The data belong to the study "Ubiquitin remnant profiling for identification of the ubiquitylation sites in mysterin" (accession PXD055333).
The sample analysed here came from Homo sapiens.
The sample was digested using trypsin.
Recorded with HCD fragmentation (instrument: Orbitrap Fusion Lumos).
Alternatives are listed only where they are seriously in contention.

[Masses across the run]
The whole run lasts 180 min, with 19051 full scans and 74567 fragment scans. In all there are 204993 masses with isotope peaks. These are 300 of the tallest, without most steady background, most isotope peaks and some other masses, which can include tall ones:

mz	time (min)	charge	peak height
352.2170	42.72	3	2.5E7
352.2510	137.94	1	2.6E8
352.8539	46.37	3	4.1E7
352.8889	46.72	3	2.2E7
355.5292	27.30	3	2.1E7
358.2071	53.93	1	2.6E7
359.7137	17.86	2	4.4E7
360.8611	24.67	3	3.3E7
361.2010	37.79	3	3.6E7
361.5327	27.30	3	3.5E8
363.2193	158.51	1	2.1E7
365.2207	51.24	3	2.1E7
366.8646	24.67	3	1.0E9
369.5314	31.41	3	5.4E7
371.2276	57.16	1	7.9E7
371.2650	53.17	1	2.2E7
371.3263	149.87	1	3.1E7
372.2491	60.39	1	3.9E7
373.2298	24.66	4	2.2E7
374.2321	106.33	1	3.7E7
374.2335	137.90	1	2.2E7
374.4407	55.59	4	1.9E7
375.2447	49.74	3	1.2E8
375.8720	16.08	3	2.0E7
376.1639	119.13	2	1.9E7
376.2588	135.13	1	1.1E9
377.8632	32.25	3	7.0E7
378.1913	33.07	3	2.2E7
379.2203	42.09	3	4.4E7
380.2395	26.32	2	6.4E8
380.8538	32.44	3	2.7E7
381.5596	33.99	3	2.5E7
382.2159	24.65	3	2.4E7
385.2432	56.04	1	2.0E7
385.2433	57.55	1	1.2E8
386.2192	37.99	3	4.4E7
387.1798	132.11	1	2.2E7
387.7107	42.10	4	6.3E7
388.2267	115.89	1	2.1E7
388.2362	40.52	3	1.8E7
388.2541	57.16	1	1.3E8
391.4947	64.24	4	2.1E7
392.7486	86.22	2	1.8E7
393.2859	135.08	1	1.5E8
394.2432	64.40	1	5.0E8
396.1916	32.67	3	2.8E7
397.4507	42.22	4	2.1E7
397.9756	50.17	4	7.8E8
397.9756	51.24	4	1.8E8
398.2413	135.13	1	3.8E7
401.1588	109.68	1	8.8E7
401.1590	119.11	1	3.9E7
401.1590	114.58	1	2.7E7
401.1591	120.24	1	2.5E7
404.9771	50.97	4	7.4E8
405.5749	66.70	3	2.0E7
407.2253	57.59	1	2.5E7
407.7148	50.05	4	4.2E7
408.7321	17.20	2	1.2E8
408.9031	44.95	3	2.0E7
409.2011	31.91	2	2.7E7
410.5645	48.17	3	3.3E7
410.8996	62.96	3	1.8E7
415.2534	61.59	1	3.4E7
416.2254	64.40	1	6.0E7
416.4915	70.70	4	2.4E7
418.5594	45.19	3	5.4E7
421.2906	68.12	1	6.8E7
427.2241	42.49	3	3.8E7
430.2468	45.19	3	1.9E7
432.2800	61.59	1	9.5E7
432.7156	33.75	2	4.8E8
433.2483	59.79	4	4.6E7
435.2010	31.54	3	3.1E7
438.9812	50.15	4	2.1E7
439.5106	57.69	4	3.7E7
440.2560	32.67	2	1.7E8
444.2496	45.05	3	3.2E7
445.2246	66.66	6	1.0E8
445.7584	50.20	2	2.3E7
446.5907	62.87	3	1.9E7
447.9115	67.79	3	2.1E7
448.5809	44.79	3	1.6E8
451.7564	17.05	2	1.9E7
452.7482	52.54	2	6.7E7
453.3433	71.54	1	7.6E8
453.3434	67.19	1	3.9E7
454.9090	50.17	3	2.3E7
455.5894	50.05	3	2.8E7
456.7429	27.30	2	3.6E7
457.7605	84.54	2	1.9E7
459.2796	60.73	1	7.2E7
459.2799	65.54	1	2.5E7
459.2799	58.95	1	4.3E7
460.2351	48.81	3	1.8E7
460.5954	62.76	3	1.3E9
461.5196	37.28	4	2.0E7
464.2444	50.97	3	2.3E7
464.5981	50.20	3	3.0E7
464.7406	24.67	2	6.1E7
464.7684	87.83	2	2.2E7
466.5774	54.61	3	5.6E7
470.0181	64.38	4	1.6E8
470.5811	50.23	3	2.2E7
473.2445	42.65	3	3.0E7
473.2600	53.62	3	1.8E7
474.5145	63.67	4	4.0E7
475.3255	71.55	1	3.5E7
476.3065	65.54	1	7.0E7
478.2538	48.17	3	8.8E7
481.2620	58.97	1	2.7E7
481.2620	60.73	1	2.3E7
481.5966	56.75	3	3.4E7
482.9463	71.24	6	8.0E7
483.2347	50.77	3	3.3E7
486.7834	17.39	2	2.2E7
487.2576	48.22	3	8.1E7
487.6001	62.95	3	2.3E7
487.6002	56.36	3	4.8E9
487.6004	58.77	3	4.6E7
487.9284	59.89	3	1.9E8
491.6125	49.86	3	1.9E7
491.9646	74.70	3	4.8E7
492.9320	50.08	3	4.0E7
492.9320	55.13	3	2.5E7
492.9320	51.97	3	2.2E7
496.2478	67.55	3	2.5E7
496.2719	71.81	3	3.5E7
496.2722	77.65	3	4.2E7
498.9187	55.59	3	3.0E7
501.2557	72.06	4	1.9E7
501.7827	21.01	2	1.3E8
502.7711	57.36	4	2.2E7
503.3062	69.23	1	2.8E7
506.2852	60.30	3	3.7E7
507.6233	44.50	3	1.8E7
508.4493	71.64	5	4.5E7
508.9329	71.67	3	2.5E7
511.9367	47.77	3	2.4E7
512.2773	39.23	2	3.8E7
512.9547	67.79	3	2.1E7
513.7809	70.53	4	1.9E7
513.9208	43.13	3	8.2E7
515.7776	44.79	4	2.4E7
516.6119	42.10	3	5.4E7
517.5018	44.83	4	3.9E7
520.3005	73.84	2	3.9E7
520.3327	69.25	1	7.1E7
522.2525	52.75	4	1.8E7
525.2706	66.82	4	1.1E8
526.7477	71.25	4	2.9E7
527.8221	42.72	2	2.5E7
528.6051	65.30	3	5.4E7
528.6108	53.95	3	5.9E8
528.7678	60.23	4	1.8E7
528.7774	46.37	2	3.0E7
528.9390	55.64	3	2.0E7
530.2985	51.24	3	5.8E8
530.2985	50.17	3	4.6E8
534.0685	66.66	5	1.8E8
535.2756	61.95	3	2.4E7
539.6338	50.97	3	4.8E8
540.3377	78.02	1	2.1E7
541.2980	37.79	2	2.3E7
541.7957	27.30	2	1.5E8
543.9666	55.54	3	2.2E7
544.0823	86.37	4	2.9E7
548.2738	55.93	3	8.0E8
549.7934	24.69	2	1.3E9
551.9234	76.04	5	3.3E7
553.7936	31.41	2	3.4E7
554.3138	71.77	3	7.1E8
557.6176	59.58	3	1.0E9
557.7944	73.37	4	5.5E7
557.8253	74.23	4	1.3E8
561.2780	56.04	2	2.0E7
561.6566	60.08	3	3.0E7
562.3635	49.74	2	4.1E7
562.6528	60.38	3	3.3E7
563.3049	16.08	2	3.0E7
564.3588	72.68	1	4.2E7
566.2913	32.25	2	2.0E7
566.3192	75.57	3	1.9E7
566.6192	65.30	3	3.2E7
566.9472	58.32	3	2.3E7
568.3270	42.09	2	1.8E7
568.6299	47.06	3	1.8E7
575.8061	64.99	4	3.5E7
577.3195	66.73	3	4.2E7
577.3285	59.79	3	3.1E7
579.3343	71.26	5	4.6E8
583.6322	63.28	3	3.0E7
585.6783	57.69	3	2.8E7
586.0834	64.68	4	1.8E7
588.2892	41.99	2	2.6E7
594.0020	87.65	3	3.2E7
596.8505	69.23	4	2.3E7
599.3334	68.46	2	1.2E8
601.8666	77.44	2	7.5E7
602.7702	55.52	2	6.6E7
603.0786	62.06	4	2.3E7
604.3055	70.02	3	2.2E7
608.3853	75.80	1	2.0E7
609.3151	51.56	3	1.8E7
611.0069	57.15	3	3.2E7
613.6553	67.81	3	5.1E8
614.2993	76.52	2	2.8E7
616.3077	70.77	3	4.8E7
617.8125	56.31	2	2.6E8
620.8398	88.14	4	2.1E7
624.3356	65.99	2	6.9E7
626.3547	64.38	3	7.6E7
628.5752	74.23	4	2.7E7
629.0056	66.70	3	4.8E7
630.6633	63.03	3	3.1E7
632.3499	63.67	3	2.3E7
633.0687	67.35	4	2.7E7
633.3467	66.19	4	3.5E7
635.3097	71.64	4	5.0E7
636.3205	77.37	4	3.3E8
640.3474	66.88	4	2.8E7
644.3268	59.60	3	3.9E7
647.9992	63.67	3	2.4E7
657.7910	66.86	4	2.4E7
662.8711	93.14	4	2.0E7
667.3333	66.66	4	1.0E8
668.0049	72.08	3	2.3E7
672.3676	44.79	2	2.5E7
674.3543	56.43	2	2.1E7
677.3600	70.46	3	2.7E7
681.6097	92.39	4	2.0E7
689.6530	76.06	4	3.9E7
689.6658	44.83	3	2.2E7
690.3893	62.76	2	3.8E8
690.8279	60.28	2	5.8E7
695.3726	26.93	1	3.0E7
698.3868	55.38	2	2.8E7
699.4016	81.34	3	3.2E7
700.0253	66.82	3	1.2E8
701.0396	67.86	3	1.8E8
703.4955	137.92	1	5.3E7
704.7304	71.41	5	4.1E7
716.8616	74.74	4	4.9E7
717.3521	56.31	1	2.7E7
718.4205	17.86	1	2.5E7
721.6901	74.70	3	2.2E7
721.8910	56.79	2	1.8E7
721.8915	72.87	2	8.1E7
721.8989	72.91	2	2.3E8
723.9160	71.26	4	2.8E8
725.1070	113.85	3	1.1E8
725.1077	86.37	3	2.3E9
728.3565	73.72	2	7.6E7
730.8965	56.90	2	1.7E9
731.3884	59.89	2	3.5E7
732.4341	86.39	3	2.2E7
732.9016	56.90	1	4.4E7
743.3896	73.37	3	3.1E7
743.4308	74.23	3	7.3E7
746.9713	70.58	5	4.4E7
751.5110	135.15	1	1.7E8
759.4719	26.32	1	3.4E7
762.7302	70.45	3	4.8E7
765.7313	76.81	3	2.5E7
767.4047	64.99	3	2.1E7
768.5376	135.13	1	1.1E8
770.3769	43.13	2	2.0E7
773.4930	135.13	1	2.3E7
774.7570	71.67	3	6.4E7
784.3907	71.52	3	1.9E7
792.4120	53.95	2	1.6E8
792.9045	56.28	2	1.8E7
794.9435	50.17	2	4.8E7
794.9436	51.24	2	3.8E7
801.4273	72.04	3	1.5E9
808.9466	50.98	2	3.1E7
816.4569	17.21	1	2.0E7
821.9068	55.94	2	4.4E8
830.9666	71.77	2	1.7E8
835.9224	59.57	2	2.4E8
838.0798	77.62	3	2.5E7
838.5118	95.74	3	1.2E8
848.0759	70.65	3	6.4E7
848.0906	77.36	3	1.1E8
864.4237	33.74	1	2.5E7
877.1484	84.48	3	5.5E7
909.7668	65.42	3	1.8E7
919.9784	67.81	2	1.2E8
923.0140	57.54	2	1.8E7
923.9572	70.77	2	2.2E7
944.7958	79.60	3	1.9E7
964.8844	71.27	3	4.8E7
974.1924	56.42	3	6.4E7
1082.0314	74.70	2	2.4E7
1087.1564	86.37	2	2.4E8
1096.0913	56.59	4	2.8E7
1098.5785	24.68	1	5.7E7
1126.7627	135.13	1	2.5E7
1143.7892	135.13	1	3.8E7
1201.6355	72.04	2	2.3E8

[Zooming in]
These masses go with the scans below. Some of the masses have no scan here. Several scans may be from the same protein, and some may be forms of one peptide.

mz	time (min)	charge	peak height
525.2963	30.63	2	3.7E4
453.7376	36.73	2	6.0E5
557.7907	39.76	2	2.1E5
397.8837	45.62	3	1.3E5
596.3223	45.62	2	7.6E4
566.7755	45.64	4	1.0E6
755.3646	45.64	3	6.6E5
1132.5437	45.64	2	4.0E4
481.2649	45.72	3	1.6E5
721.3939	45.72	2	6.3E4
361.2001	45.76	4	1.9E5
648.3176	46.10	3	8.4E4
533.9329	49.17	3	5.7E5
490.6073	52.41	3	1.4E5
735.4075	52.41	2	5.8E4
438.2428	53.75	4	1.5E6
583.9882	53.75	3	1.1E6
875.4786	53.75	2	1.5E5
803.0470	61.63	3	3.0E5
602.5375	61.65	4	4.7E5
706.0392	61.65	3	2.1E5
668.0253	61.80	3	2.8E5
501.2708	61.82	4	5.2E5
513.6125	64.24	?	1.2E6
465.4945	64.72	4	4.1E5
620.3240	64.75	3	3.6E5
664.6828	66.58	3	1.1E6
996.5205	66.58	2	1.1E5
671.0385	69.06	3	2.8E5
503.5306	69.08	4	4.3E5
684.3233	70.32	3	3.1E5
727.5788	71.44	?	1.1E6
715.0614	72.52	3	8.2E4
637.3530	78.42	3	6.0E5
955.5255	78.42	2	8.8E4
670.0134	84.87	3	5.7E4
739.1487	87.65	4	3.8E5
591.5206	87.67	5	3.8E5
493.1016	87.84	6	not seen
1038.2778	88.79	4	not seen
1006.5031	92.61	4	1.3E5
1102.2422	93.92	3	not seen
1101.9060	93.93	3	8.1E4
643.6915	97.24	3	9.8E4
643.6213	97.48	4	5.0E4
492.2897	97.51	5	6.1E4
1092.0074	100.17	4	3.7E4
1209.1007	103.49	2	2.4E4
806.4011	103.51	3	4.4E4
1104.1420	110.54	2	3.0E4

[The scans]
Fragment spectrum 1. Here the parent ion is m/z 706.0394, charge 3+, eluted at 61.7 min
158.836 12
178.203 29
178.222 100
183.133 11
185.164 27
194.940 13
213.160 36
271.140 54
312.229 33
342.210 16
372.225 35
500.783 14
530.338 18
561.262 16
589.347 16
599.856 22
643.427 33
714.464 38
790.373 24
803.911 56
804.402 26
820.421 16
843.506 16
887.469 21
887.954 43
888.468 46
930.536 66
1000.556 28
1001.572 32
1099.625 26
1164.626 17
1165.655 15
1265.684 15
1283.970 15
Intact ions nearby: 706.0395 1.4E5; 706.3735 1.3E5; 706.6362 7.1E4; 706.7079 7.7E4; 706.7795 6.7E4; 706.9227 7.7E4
Call: VK[+114.0429]PAPDETSFSEALLK[+114.0429]R
Probability correct: 0.90
Identified fragments: b2 342.210 | y3 530.338 | b5-H2O 589.347 | y4 643.427 | y5 714.464 | y13^2 803.911 | y6 843.506 | y15^2 887.954 | y7 930.536 | y9 1164.626 | y10 1265.684

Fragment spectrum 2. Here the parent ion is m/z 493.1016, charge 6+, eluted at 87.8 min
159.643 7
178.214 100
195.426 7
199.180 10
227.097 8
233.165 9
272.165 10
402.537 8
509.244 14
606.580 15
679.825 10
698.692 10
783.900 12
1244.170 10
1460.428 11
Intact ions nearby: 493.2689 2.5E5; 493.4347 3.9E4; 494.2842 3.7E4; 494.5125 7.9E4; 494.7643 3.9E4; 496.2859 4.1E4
Call: SAIIFSIKPLQFHIFAEDQLHHSFK
Probability correct: 0.60
Identified fragments: b3 272.165 | y11^2 679.825 | y17^3 698.692

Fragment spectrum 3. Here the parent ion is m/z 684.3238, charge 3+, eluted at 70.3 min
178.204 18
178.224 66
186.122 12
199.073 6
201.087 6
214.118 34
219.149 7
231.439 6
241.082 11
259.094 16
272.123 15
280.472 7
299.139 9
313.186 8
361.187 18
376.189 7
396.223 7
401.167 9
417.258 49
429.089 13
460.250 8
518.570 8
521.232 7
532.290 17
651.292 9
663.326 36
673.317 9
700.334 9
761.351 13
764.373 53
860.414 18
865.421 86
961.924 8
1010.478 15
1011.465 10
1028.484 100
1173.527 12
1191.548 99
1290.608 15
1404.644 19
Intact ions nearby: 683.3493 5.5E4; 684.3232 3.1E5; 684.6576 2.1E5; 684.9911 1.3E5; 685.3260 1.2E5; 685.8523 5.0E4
Call: AAEEFVNVYYTTMDK[+114.0429]R
Probability correct: 0.99
Identified fragments: int(VN-CO) 186.122 | int(AE) 201.087 | int(VN) 214.118 | int(EE-H2O) 241.082 | int(EE) 259.094 | b3 272.123 | int(VNV) 313.186 | int(FVN) 361.187 | int(EFV) 376.189 | b4 401.167 | y2 417.258 | y3 532.290 | y4 663.326 | b7 761.351 | y5 764.373 | b8 860.414 | y6 865.421 | y7-H2O 1010.478 | y7-NH3 1011.465 | y7 1028.484 | y8-H2O 1173.527 | y8 1191.548 | y9 1290.608

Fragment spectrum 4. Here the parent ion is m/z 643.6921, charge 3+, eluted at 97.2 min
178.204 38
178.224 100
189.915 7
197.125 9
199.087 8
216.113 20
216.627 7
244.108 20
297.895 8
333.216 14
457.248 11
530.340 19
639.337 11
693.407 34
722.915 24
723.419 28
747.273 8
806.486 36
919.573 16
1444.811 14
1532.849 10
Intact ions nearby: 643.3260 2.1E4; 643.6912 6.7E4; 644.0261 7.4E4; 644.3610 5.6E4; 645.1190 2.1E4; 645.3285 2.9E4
Call: GWGALPAEDLLLYLK[+114.0429]R
Probability correct: 0.90
Identified fragments: a2 216.113 | b2 244.108 | y3 530.340 | int(PAEDLL) 639.337 | y4 693.407 | y11^2 722.915 | y11^2 iso1 723.419 | y5 806.486 | y6 919.573 | y11 1444.811

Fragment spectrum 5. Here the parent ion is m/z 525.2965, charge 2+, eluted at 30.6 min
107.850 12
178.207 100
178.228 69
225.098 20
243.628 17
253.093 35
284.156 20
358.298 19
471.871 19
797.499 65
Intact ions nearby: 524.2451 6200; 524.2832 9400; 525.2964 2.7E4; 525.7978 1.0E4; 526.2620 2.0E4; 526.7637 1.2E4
Call: DHPAVIK[+114.0429]R
Probability correct: 0.60
Identified fragments: a2 225.098 | b2 253.093 | y6 797.499

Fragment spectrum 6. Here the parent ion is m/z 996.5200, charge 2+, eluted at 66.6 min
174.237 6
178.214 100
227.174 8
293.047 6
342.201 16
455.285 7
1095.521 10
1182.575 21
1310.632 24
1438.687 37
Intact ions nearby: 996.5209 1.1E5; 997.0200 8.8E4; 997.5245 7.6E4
Call: LLDLVQQSC[+57.0215]NYK[+114.0429]QLR
Probability correct: 0.99
Identified fragments: b2 227.174 | b3 342.201 | b4 455.285 | y7 1095.521 | y8 1182.575 | y9 1310.632 | y10 1438.687

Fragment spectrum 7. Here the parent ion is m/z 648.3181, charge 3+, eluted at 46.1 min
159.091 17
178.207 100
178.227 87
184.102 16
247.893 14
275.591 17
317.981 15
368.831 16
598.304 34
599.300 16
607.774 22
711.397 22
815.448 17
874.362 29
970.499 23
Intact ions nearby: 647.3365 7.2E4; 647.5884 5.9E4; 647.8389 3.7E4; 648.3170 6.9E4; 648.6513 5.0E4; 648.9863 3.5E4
Call: WK[+114.0429]DGSGEVGTTLQGHTR
Probability correct: 0.90
Identified fragments: W immonium 159.091 | y5 598.304 | b11-H2O^2 607.774 | y6 711.397 | b7 874.362 | y9 970.499

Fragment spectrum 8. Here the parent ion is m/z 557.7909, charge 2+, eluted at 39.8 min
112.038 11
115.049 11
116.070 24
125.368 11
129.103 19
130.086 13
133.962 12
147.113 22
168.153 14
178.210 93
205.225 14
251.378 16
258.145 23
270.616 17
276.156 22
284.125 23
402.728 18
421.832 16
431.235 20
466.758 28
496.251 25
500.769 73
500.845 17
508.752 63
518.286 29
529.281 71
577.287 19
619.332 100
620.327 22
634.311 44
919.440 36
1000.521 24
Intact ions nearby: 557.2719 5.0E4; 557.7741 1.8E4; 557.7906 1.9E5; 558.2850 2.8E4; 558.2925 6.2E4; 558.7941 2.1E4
Call: [-17.0265]-QAAK[+114.0429]TEIEK
Probability correct: 0.99
Identified fragments: b1 112.038 | y1-H2O 129.103 | y1-NH3 130.086 | y1 147.113 | y2-H2O 258.145 | y2 276.156 | y6^2 431.235 | y7^2 466.758 | b4 496.251 | y4 518.286 | y5 619.332

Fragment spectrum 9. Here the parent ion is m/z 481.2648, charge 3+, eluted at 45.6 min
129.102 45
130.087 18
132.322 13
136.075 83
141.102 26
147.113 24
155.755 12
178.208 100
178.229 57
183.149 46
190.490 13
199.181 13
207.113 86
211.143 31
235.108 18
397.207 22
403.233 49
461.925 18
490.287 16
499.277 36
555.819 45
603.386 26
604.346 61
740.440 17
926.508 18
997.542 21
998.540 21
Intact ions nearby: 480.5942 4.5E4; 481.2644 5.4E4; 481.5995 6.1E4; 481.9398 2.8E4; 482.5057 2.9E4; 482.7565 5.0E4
Call: AYPLADAHLTK[+114.0429]K
Probability correct: 0.99
Identified fragments: y1-H2O 129.102 | y1-NH3 130.087 | Y immonium 136.075 | y1 147.113 | int(PL-CO) 183.149 | a2 207.113 | int(PL) 211.143 | b2 235.108 | int(PLAD) 397.207 | y10^3 403.233 | y8^2 499.277 | y9^2 555.819 | y4 603.386 | y10^2 604.346 | y5 740.440 | y7 926.508 | y8 997.542 | y8 iso1 998.540

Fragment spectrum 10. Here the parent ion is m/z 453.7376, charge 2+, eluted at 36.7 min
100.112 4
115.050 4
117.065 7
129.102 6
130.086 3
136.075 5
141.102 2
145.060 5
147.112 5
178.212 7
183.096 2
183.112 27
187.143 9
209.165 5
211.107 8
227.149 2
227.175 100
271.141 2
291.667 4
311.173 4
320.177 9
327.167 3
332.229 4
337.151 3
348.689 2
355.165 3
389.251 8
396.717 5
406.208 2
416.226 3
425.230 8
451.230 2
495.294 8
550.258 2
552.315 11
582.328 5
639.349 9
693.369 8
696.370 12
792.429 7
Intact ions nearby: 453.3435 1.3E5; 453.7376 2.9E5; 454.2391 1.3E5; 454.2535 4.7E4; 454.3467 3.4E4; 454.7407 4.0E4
Call: [-17.0265]-QVGSYK[+114.0429]K
Probability correct: 0.99
Identified fragments: y1-H2O 129.102 | y1-NH3 130.086 | Y immonium 136.075 | y1 147.112 | a2 183.112 | b2 211.107 | y4-H2O^2 311.173 | y4^2 320.177 | a4 327.167 | b4-H2O 337.151 | y5^2 348.689 | b4 355.165 | y2 389.251 | y3 552.315 | y4 639.349 | y5 696.370

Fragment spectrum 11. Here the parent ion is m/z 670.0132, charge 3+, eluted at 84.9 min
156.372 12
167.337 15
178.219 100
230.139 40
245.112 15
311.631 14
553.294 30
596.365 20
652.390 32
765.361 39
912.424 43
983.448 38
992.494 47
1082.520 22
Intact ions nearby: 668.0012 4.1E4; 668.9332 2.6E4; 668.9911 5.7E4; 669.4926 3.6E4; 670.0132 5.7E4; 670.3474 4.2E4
Call: SNGAIQK[+114.0429]IVAFENAFER
Probability correct: 0.90
Identified fragments: y6 765.361 | y7 912.424 | y8 983.448 | y9 1082.520

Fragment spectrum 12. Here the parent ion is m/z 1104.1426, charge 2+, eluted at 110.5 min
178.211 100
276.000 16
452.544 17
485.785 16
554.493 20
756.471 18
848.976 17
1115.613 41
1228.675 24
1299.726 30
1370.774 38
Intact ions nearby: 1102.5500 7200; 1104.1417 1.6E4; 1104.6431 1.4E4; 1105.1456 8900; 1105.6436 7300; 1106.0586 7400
Call: ILPTLEAVAALGNK[+114.0429]VVESLR
Probability correct: 0.60
Identified fragments: y9 1115.613 | y11 1299.726 | y12 1370.774

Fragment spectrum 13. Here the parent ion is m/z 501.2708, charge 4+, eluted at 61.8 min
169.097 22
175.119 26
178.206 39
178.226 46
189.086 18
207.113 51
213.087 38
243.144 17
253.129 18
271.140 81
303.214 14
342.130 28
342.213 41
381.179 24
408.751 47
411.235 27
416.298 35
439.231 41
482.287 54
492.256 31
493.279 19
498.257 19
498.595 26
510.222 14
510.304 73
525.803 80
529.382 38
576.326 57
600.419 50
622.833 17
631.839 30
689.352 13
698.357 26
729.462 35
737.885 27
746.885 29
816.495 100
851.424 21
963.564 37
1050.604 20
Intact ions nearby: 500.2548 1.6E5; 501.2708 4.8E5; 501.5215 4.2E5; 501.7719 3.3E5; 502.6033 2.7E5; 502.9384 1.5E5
Compared with scan 1, this peptide measures about 114.04 Da lighter. Recurring here: that scan's b2. Moved by the same mass: scan 1's y3 to 416.298, y4 to 529.382, y5 to 600.419, y6 to 729.462, y7 to 816.495.
Call: VK[+114.0429]PAPDETSFSEALLKR
Probability correct: 0.99
Identified fragments: int(PA) 169.097 | y1 175.119 | int(TS) 189.086 | int(PD) 213.087 | y2 303.214 | int(PDE) 342.130 | b2 342.213 | int(PAPD) 381.179 | y7^2 408.751 | int(K[+114.0429]PA) 411.235 | y3 416.298 | y8^2 482.287 | b4-NH3 493.279 | y13^3 498.257 | y13^3 iso1 498.595 | int(PAPDE) 510.222 | b4 510.304 | y9^2 525.803 | y4 529.382 | y10^2 576.326 | y5 600.419 | y11-H2O^2 631.839 | y12-H2O^2 689.352 | y12^2 698.357 | y6 729.462 | y13-H2O^2 737.885 | y13^2 746.885 | y7 816.495 | b7 851.424 | y8 963.564 | y9 1050.604

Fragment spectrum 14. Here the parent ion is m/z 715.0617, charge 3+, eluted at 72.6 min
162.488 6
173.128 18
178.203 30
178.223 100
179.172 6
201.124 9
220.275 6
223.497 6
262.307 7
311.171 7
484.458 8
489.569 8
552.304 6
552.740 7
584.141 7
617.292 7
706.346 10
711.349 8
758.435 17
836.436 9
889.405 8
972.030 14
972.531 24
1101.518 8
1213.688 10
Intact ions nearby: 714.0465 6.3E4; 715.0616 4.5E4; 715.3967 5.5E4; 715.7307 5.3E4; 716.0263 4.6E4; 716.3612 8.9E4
Call: SLSALSAYHTGLIAPMK[+114.0429]IR
Probability correct: 0.60
Identified fragments: a2 173.128 | b2 201.124 | y5 758.435 | y17^2 972.030 | y17^2 iso1 972.531 | y10 1213.688

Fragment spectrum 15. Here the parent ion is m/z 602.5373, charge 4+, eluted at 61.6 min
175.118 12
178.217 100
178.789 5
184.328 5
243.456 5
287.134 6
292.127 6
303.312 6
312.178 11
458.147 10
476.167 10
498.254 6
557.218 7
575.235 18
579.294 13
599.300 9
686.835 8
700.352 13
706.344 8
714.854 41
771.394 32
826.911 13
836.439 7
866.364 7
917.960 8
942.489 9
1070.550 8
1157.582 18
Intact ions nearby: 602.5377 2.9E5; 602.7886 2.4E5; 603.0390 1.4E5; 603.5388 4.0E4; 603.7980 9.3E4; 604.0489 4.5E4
Call: SGDSEVYQLGDVSQK[+114.0429]TTWHR
Probability correct: 0.99
Identified fragments: y1 175.118 | int(YQ) 292.127 | y2 312.178 | b5-H2O 458.147 | b5 476.167 | y3 498.254 | b6-H2O 557.218 | b6 575.235 | y8^2 579.294 | y4 599.300 | y5 700.352 | y11-NH3^2 706.344 | y11^2 714.854 | y12^2 771.394 | y13-NH3^2 826.911 | y6 942.489 | y7 1070.550 | y8 1157.582

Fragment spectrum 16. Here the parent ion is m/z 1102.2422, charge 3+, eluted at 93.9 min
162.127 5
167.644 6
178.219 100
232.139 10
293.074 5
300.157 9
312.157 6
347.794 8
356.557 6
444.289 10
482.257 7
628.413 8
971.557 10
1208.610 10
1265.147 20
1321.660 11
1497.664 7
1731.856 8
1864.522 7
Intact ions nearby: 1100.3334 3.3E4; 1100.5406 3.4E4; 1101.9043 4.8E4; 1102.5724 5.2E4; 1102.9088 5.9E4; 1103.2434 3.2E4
Call: SLGELYILNVNDIQETC[+57.0215]QK[+114.0429]NAASALLVGR selected as M+1
Probability correct: 0.55
Identified fragments: y2 232.139 | y4 444.289 | b5-H2O 482.257 | y6 628.413 | y10 971.557 | y15 1731.856

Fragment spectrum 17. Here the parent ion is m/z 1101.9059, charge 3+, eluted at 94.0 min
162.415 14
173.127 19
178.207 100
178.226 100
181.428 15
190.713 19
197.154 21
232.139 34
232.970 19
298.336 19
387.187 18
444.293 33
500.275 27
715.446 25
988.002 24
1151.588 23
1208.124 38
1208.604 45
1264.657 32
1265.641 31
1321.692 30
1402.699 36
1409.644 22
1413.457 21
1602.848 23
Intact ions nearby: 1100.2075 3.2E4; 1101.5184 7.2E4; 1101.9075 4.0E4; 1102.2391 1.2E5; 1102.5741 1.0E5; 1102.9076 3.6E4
Call: SLGELYILNVNDIQETC[+57.0215]QK[+114.0429]NAASALLVGR
Probability correct: 0.90
Identified fragments: a2 173.127 | y2 232.139 | b4 387.187 | y4 444.293 | b5 500.275 | y7 715.446 | y21^2 1208.124 | y22^2 1264.657 | y24^2 1402.699 | y14 1602.848

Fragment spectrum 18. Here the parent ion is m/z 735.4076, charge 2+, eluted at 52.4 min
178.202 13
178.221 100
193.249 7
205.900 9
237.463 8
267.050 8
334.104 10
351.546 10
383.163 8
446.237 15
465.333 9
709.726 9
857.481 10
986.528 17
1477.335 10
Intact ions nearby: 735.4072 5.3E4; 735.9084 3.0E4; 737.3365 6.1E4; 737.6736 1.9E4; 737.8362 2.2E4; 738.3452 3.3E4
Call: AGLK[+114.0429]ELQAVSPSR
Probability correct: 0.90
Identified fragments: y4 446.237 | y8 857.481 | y9 986.528

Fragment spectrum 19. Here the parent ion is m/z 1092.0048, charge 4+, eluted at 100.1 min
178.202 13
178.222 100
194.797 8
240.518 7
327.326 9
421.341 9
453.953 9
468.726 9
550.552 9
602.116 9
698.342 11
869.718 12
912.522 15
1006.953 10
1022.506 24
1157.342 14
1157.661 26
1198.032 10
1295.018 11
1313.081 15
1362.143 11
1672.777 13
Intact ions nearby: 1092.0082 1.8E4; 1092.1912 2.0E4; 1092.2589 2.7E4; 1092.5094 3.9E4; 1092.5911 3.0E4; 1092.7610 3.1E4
Call: no confident match

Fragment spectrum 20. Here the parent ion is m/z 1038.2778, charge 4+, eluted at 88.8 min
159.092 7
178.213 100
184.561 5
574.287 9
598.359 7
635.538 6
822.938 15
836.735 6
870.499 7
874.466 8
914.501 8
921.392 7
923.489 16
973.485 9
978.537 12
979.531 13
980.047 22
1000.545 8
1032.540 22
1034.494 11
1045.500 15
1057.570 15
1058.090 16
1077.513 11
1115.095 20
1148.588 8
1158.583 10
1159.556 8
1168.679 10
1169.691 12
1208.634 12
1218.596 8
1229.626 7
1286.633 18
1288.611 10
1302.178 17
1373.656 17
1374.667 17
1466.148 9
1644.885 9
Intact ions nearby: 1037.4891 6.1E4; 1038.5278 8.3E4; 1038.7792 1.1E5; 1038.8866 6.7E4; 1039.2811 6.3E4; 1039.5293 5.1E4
Call: ILGQEGDASYLASEISTWDGVIVTPSEKAYEK[+114.0429]PPEKK
Probability correct: 0.30
Other contenders: ILGQEGDASYLASEISTWDGVIVTPSEK[+114.0429]AYEKPPEKK (0.25)
Same sequence; the site is what is uncertain.
Identified fragments, assuming the first: W immonium 159.092 | y5 598.359 | y13^2 822.938 | y16^2 979.531 | b10 1034.494 | y18^2 1057.570 | y19^2 1115.095 | b12 1218.596 | b13-NH3 1288.611 | y22^2 1302.178 | y13 1644.885

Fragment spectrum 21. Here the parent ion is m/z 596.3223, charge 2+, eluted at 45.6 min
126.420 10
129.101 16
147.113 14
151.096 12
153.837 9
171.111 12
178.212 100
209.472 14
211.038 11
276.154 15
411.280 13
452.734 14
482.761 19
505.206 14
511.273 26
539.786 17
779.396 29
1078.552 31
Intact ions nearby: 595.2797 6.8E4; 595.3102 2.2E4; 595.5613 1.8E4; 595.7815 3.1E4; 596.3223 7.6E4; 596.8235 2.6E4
Call: IGK[+114.0429]ENFIEK
Probability correct: 0.99
Identified fragments: y1-H2O 129.101 | y1 147.113 | b2 171.111 | y2 276.154 | y7^2 511.273 | y8^2 539.786 | y6 779.396 | y8 1078.552

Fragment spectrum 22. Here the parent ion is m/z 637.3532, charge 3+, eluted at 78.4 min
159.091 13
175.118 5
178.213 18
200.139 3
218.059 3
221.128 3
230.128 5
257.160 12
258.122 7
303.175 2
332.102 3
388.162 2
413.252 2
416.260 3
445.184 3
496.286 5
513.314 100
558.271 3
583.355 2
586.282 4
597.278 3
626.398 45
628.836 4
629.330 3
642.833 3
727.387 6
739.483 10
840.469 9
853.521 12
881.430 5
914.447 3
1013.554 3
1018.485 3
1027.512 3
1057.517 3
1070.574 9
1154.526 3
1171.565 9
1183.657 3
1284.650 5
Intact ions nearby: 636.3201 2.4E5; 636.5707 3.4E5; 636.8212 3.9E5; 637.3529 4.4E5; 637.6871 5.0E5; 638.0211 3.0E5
Call: WAGK[+114.0429]GLLGC[+57.0215]NIIPLQR
Probability correct: 0.99
Identified fragments: W immonium 159.091 | y1 175.118 | int(GC[+57.0215]) 218.059 | a2 230.128 | y4^2 257.160 | b2 258.122 | y2 303.175 | int(GC[+57.0215]N) 332.102 | int(C[+57.0215]NI) 388.162 | int(K[+114.0429]GL) 413.252 | y3 416.260 | int(LGC[+57.0215]N) 445.184 | y4-NH3 496.286 | y4 513.314 | b10^2 586.282 | b5-NH3 597.278 | y5 626.398 | b11^2 642.833 | b6 727.387 | y6 739.483 | b7 840.469 | y7 853.521 | y8 1013.554 | b9 1057.517 | y9 1070.574 | b10-NH3 1154.526 | b10 1171.565 | y10 1183.657 | b11 1284.650

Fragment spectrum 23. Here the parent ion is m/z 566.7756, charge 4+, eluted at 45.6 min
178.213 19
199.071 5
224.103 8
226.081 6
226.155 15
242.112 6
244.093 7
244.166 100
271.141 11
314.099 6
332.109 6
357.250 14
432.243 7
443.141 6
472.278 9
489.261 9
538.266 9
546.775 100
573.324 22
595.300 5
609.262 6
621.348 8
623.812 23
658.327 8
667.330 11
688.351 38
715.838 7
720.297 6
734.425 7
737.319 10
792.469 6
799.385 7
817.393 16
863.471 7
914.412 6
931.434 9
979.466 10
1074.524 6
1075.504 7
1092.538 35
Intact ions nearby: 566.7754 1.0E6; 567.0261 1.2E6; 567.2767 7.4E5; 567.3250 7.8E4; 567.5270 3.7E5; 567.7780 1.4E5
Call: IK[+114.0429]QHLENDPGSNEDTDIPK
Probability correct: 0.99
Identified fragments: int(PGS-H2O) 224.103 | int(EN-H2O) 226.081 | y2-H2O 226.155 | int(PGS) 242.112 | int(EN) 244.093 | y2 244.166 | int(DTD-H2O) 314.099 | int(DTD) 332.109 | y3 357.250 | b6^2 432.243 | y4 472.278 | b7^2 489.261 | b8-NH3^2 538.266 | b8^2 546.775 | y5 573.324 | b9^2 595.300 | b4 621.348 | b10^2 623.812 | b11-H2O^2 658.327 | b11^2 667.330 | y6 688.351 | b12-NH3^2 715.838 | b5 734.425 | y7-H2O 799.385 | y7 817.393 | b6 863.471 | y8-NH3 914.412 | y8 931.434 | b8-H2O 1074.524 | y10 1075.504 | b8 1092.538

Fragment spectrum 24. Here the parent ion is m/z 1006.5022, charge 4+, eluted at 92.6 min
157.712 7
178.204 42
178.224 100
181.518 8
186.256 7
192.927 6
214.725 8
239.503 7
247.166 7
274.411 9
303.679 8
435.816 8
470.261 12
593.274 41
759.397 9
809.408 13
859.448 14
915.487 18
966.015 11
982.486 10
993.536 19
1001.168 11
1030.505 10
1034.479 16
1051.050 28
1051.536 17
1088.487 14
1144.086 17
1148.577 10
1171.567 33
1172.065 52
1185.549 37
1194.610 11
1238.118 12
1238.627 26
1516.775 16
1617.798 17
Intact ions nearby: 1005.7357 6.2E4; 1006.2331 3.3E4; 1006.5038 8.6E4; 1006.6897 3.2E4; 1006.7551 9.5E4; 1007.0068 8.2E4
Call: ILGQEGDASYLASEISTWDGVIVTPSEK[+114.0429]AYEKPPEK selected as M+1
Probability correct: 0.45
Other contenders: ILGQEGDASYLASEISTWDGVIVTPSEKAYEK[+114.0429]PPEK selected as M+1 (0.45)
Same sequence; the site is what is uncertain.
Identified fragments, assuming the first: y4 470.261 | y13^2 809.408 | y15^2 915.487 | y17^2 993.536 | b10 1034.479 | y18^2 1051.050 | y19^2 1144.086 | y20^2 1194.610 | y21^2 1238.118 | y21^2 iso1 1238.627 | y12 1516.775 | y13 1617.798

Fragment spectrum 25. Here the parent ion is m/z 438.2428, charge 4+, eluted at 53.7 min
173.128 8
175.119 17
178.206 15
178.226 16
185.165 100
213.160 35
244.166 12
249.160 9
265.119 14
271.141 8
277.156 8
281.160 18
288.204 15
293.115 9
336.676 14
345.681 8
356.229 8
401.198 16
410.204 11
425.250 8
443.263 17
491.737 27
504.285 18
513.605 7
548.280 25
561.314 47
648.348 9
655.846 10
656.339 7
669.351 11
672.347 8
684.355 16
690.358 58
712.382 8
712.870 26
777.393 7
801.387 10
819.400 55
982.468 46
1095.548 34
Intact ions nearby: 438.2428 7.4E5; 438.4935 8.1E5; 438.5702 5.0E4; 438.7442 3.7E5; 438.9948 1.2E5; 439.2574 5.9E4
Call: LVLSK[+114.0429]LYEEGSNKR
Probability correct: 0.99
Identified fragments: y1 175.119 | a2 185.165 | b2 213.160 | int(LY-CO) 249.160 | int(YE-CO) 265.119 | int(LY) 277.156 | y5^2 281.160 | int(YE) 293.115 | y6-H2O^2 336.676 | y6^2 345.681 | int(K[+114.0429]L) 356.229 | y7-H2O^2 401.198 | y7^2 410.204 | int(LSK[+114.0429]-H2O) 425.250 | int(LSK[+114.0429]) 443.263 | y8^2 491.737 | y4 504.285 | y9^2 548.280 | y5 561.314 | y10^2 669.351 | y6-H2O 672.347 | y6 690.358 | y11^2 712.870 | y7-H2O 801.387 | y7 819.400 | y8 982.468 | y9 1095.548

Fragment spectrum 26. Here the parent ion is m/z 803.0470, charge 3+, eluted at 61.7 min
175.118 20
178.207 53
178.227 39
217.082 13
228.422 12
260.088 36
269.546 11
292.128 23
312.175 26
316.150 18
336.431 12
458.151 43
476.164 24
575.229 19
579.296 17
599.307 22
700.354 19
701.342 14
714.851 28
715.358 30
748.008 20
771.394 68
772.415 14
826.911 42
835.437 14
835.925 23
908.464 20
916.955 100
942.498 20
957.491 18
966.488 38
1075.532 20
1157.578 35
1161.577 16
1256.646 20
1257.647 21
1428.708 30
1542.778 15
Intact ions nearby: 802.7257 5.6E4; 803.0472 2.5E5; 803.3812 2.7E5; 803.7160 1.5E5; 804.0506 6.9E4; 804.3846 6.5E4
Same neutral mass as scan 15, at another charge and at about the same time. Recurring here: scan 15's y2, y4, y5, y6, y8, y8^2, y11^2 and y12^2.
Call: SGDSEVYQLGDVSQK[+114.0429]TTWHR
Probability correct: 0.99
Identified fragments: y1 175.118 | int(SE) 217.082 | b3 260.088 | int(YQ) 292.128 | y2 312.175 | int(SEV) 316.150 | b5-H2O 458.151 | b5 476.164 | b6 575.229 | y8^2 579.296 | y4 599.307 | y5 700.354 | y11^2 714.851 | y11^2 iso1 715.358 | y12^2 771.394 | y13-NH3^2 826.911 | y13^2 835.437 | y14^2 916.955 | y6 942.498 | y15-H2O^2 957.491 | y15^2 966.488 | y8 1157.578 | y9 1256.646 | y9 iso1 1257.647 | y11 1428.708

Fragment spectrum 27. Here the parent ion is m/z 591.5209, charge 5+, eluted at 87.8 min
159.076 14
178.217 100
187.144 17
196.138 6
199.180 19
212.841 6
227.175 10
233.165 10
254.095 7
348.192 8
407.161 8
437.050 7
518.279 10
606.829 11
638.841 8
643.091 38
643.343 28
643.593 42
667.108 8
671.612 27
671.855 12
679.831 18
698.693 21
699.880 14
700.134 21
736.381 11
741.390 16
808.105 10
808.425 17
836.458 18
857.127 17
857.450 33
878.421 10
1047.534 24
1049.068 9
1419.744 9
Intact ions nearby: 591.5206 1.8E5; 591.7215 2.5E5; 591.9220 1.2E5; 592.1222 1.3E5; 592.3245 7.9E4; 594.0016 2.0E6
Call: SAIIFSIKPLQFHIFAEDQLHHSFK
Probability correct: 0.90
Identified fragments: b2 159.076 | int(IFS) 348.192 | y4 518.279 | y11^2 679.831 | y17^3 698.693 | y12^2 736.381 | y18^3 741.390 | y20^3 808.105 | y21^3 857.127 | y14^2 878.421 | y17^2 1047.534

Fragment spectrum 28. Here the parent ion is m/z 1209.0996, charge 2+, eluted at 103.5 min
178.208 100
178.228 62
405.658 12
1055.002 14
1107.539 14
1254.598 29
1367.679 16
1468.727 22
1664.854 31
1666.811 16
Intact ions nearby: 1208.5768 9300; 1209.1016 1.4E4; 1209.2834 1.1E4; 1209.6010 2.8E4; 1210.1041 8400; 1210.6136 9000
Call: [-17.0265]-QVEGK[+114.0429]NPVTIFSLATNEMWR
Probability correct: 0.90
Identified fragments: y9 1107.539 | y10 1254.598 | y11 1367.679 | y12 1468.727 | y14 1664.854

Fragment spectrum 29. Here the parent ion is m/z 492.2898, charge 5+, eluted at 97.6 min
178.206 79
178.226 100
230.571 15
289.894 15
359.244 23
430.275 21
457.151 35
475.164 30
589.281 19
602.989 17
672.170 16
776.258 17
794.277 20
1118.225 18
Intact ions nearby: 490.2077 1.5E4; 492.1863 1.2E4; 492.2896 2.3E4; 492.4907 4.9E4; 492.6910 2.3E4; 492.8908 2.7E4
Call: K[+114.0429]LDPELHLDIKVLQSALAAIR
Probability correct: 0.45
Other contenders: KLDPELHLDIK[+114.0429]VLQSALAAIR (0.15)
Same sequence; the site is what is uncertain.
Identified fragments, assuming the first: y3 359.244 | y4 430.275

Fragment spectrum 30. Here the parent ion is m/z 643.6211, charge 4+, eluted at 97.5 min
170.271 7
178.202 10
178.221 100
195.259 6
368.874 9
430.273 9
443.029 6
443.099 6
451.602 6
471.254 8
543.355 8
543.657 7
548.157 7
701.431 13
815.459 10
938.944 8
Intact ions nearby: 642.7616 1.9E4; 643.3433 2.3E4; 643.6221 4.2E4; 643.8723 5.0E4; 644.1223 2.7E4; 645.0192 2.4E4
Call: K[+114.0429]LDPELHLDIK[+114.0429]VLQSALAAIR
Probability correct: 0.40
Identified fragments: y4 430.273 | b3 471.254 | y5 543.355 | y7 701.431 | b12^2 815.459

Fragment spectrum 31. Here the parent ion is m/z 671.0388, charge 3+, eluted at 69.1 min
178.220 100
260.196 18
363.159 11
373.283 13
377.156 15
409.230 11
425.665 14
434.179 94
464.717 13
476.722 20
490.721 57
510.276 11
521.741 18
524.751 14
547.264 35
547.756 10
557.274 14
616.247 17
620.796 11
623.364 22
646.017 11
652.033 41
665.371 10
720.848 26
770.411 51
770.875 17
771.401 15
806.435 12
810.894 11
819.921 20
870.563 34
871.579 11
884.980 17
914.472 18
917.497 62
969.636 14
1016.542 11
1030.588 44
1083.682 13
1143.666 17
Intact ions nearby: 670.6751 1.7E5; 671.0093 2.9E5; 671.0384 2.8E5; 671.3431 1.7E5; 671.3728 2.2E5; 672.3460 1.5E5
Call: K[+114.0429]GTMTTGHNVADLVVILK
Probability correct: 0.90
Identified fragments: y2 260.196 | y3 373.283 | b8^2 464.717 | b9^2 521.741 | prec-NH3^3 665.371 | b13^2 720.848 | b15^2 819.921 | y8 870.563 | y17^2 884.980 | y9 969.636 | y10 1083.682

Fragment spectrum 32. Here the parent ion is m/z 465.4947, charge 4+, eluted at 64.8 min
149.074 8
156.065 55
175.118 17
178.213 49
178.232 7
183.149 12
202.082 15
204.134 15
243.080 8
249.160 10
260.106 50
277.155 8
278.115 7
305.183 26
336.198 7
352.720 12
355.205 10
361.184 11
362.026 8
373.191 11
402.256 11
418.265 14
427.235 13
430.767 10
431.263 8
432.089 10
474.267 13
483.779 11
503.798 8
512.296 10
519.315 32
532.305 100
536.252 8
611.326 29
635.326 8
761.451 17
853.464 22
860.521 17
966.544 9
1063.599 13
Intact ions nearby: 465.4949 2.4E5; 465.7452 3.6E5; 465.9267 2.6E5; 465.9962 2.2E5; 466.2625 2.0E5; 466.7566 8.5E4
Call: SNFGYNIPLK[+114.0429]HLADR
Probability correct: 0.99
Identified fragments: y1 175.118 | b2 202.082 | y8^3 355.205 | y3 361.184 | y6^2 427.235 | y4 474.267 | y7^2 483.779 | y8^2 532.305 | y5 611.326 | y6 853.464 | y7 966.544 | y8 1063.599

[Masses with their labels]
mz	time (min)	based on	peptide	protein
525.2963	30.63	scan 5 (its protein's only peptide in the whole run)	DHPAVIK[+114.0429]R (uncertain)	RCE1, if the peptide is right (rests on one peptide)
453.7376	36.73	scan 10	[-17.0265]-QVGSYK[+114.0429]K	ILF2
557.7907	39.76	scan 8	[-17.0265]-QAAK[+114.0429]TEIEK	PSMA3
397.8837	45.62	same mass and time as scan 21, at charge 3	IGK[+114.0429]ENFIEK	USO1
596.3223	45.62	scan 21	IGK[+114.0429]ENFIEK	USO1
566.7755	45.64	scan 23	IK[+114.0429]QHLENDPGSNEDTDIPK	TXNL1
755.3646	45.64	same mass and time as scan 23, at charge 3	IK[+114.0429]QHLENDPGSNEDTDIPK	TXNL1
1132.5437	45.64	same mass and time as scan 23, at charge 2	IK[+114.0429]QHLENDPGSNEDTDIPK	TXNL1
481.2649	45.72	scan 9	AYPLADAHLTK[+114.0429]K	SNU13
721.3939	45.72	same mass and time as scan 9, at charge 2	AYPLADAHLTK[+114.0429]K	SNU13
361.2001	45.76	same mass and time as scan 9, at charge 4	AYPLADAHLTK[+114.0429]K	SNU13
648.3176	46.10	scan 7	WK[+114.0429]DGSGEVGTTLQGHTR	WDR59
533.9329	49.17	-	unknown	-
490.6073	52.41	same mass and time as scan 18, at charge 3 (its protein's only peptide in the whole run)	AGLK[+114.0429]ELQAVSPSR	ASNSD1 (rests on one peptide)
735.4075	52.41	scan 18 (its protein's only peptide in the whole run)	AGLK[+114.0429]ELQAVSPSR	ASNSD1 (rests on one peptide)
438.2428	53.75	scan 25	LVLSK[+114.0429]LYEEGSNKR	PSMA3
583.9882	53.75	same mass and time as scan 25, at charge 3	LVLSK[+114.0429]LYEEGSNKR	PSMA3
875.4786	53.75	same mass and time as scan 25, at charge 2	LVLSK[+114.0429]LYEEGSNKR	PSMA3
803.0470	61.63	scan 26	SGDSEVYQLGDVSQK[+114.0429]TTWHR	SSBP1
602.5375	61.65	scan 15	SGDSEVYQLGDVSQK[+114.0429]TTWHR	SSBP1
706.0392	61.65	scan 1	VK[+114.0429]PAPDETSFSEALLK[+114.0429]R	ILF2
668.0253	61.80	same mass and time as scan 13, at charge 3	VK[+114.0429]PAPDETSFSEALLKR	ILF2
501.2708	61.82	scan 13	VK[+114.0429]PAPDETSFSEALLKR	ILF2
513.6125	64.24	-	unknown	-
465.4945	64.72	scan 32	SNFGYNIPLK[+114.0429]HLADR	PSMA3
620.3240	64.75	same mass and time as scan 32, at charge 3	SNFGYNIPLK[+114.0429]HLADR	PSMA3
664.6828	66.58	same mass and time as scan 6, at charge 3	LLDLVQQSC[+57.0215]NYK[+114.0429]QLR	SNU13
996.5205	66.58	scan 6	LLDLVQQSC[+57.0215]NYK[+114.0429]QLR	SNU13
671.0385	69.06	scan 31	K[+114.0429]GTMTTGHNVADLVVILK	ILF2
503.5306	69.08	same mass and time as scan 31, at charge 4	K[+114.0429]GTMTTGHNVADLVVILK	ILF2
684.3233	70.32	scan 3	AAEEFVNVYYTTMDK[+114.0429]R	NXT1
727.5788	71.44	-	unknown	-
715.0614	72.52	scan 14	SLSALSAYHTGLIAPMK[+114.0429]IR (uncertain)	WDR59, if the peptide is right
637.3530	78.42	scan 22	WAGK[+114.0429]GLLGC[+57.0215]NIIPLQR	PSMD9
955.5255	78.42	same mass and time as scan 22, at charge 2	WAGK[+114.0429]GLLGC[+57.0215]NIIPLQR	PSMD9
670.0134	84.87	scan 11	SNGAIQK[+114.0429]IVAFENAFER	USO1
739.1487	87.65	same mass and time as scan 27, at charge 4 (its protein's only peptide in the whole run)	SAIIFSIKPLQFHIFAEDQLHHSFK	GXYLT1 (rests on one peptide)
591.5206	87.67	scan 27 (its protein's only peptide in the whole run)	SAIIFSIKPLQFHIFAEDQLHHSFK	GXYLT1 (rests on one peptide)
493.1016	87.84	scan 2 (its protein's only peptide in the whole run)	SAIIFSIKPLQFHIFAEDQLHHSFK (uncertain)	GXYLT1, if the peptide is right (rests on one peptide)
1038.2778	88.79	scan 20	ILGQEGDASYLASEISTWDGVIVTPSEKAYEK[+114.0429]PPEKK (only a guess)	ILF2, if the peptide is right
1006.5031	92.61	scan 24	ILGQEGDASYLASEISTWDGVIVTPSEK[+114.0429]AYEKPPEK selected as M+1 (site uncertain)	ILF2
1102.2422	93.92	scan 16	SLGELYILNVNDIQETC[+57.0215]QK[+114.0429]NAASALLVGR selected as M+1 (uncertain)	WDR59, if the peptide is right
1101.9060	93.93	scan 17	SLGELYILNVNDIQETC[+57.0215]QK[+114.0429]NAASALLVGR	WDR59
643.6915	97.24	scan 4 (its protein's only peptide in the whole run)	GWGALPAEDLLLYLK[+114.0429]R	CNTROB (rests on one peptide)
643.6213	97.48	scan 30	K[+114.0429]LDPELHLDIK[+114.0429]VLQSALAAIR (only a guess)	ILF2, if the peptide is right
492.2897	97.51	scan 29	K[+114.0429]LDPELHLDIKVLQSALAAIR (only a guess)	ILF2, if the peptide is right
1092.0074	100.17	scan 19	unknown	-
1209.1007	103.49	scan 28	[-17.0265]-QVEGK[+114.0429]NPVTIFSLATNEMWR	SSBP1
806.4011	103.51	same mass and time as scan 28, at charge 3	[-17.0265]-QVEGK[+114.0429]NPVTIFSLATNEMWR	SSBP1
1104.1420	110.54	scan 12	ILPTLEAVAALGNK[+114.0429]VVESLR (uncertain)	ILF2, if the peptide is right

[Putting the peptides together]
- Scans 1, 10, 13, 24 and 31: 4 peptides of Interleukin enhancer-binding factor 2 (ILF2, Q12905). These scans cover residues 44-60, 104-127 and 329-364 of its 390 residues. Scans 12, 20, 29 and 30 may belong here too.
- Scans 6 and 9: 2 peptides of NHP2-like protein 1 (SNU13, P55769). These scans cover residues 10-36 of its 128 residues.
- Scans 7 and 17: 2 peptides of GATOR2 complex protein WDR59 (WDR59, Q6PJI9). These scans cover residues 90-106 and 661-689 of its 974 residues. Scans 14 and 16 may belong here too.
- Scans 8, 25 and 32: 3 peptides of Proteasome subunit alpha type-3 (PSMA3, P25788). These scans cover residues 53-66, 101-115 and 171-179 of its 255 residues.
- Scans 11 and 21: 2 peptides of General vesicular transport factor p115 (USO1, O60763). These scans cover residues 196-212 and 572-580 of its 962 residues.
- Scans 15, 26 and 28: 2 peptides of Single-stranded DNA-binding protein, mitochondrial (SSBP1, Q04837). These scans cover residues 47-86 of its 148 residues.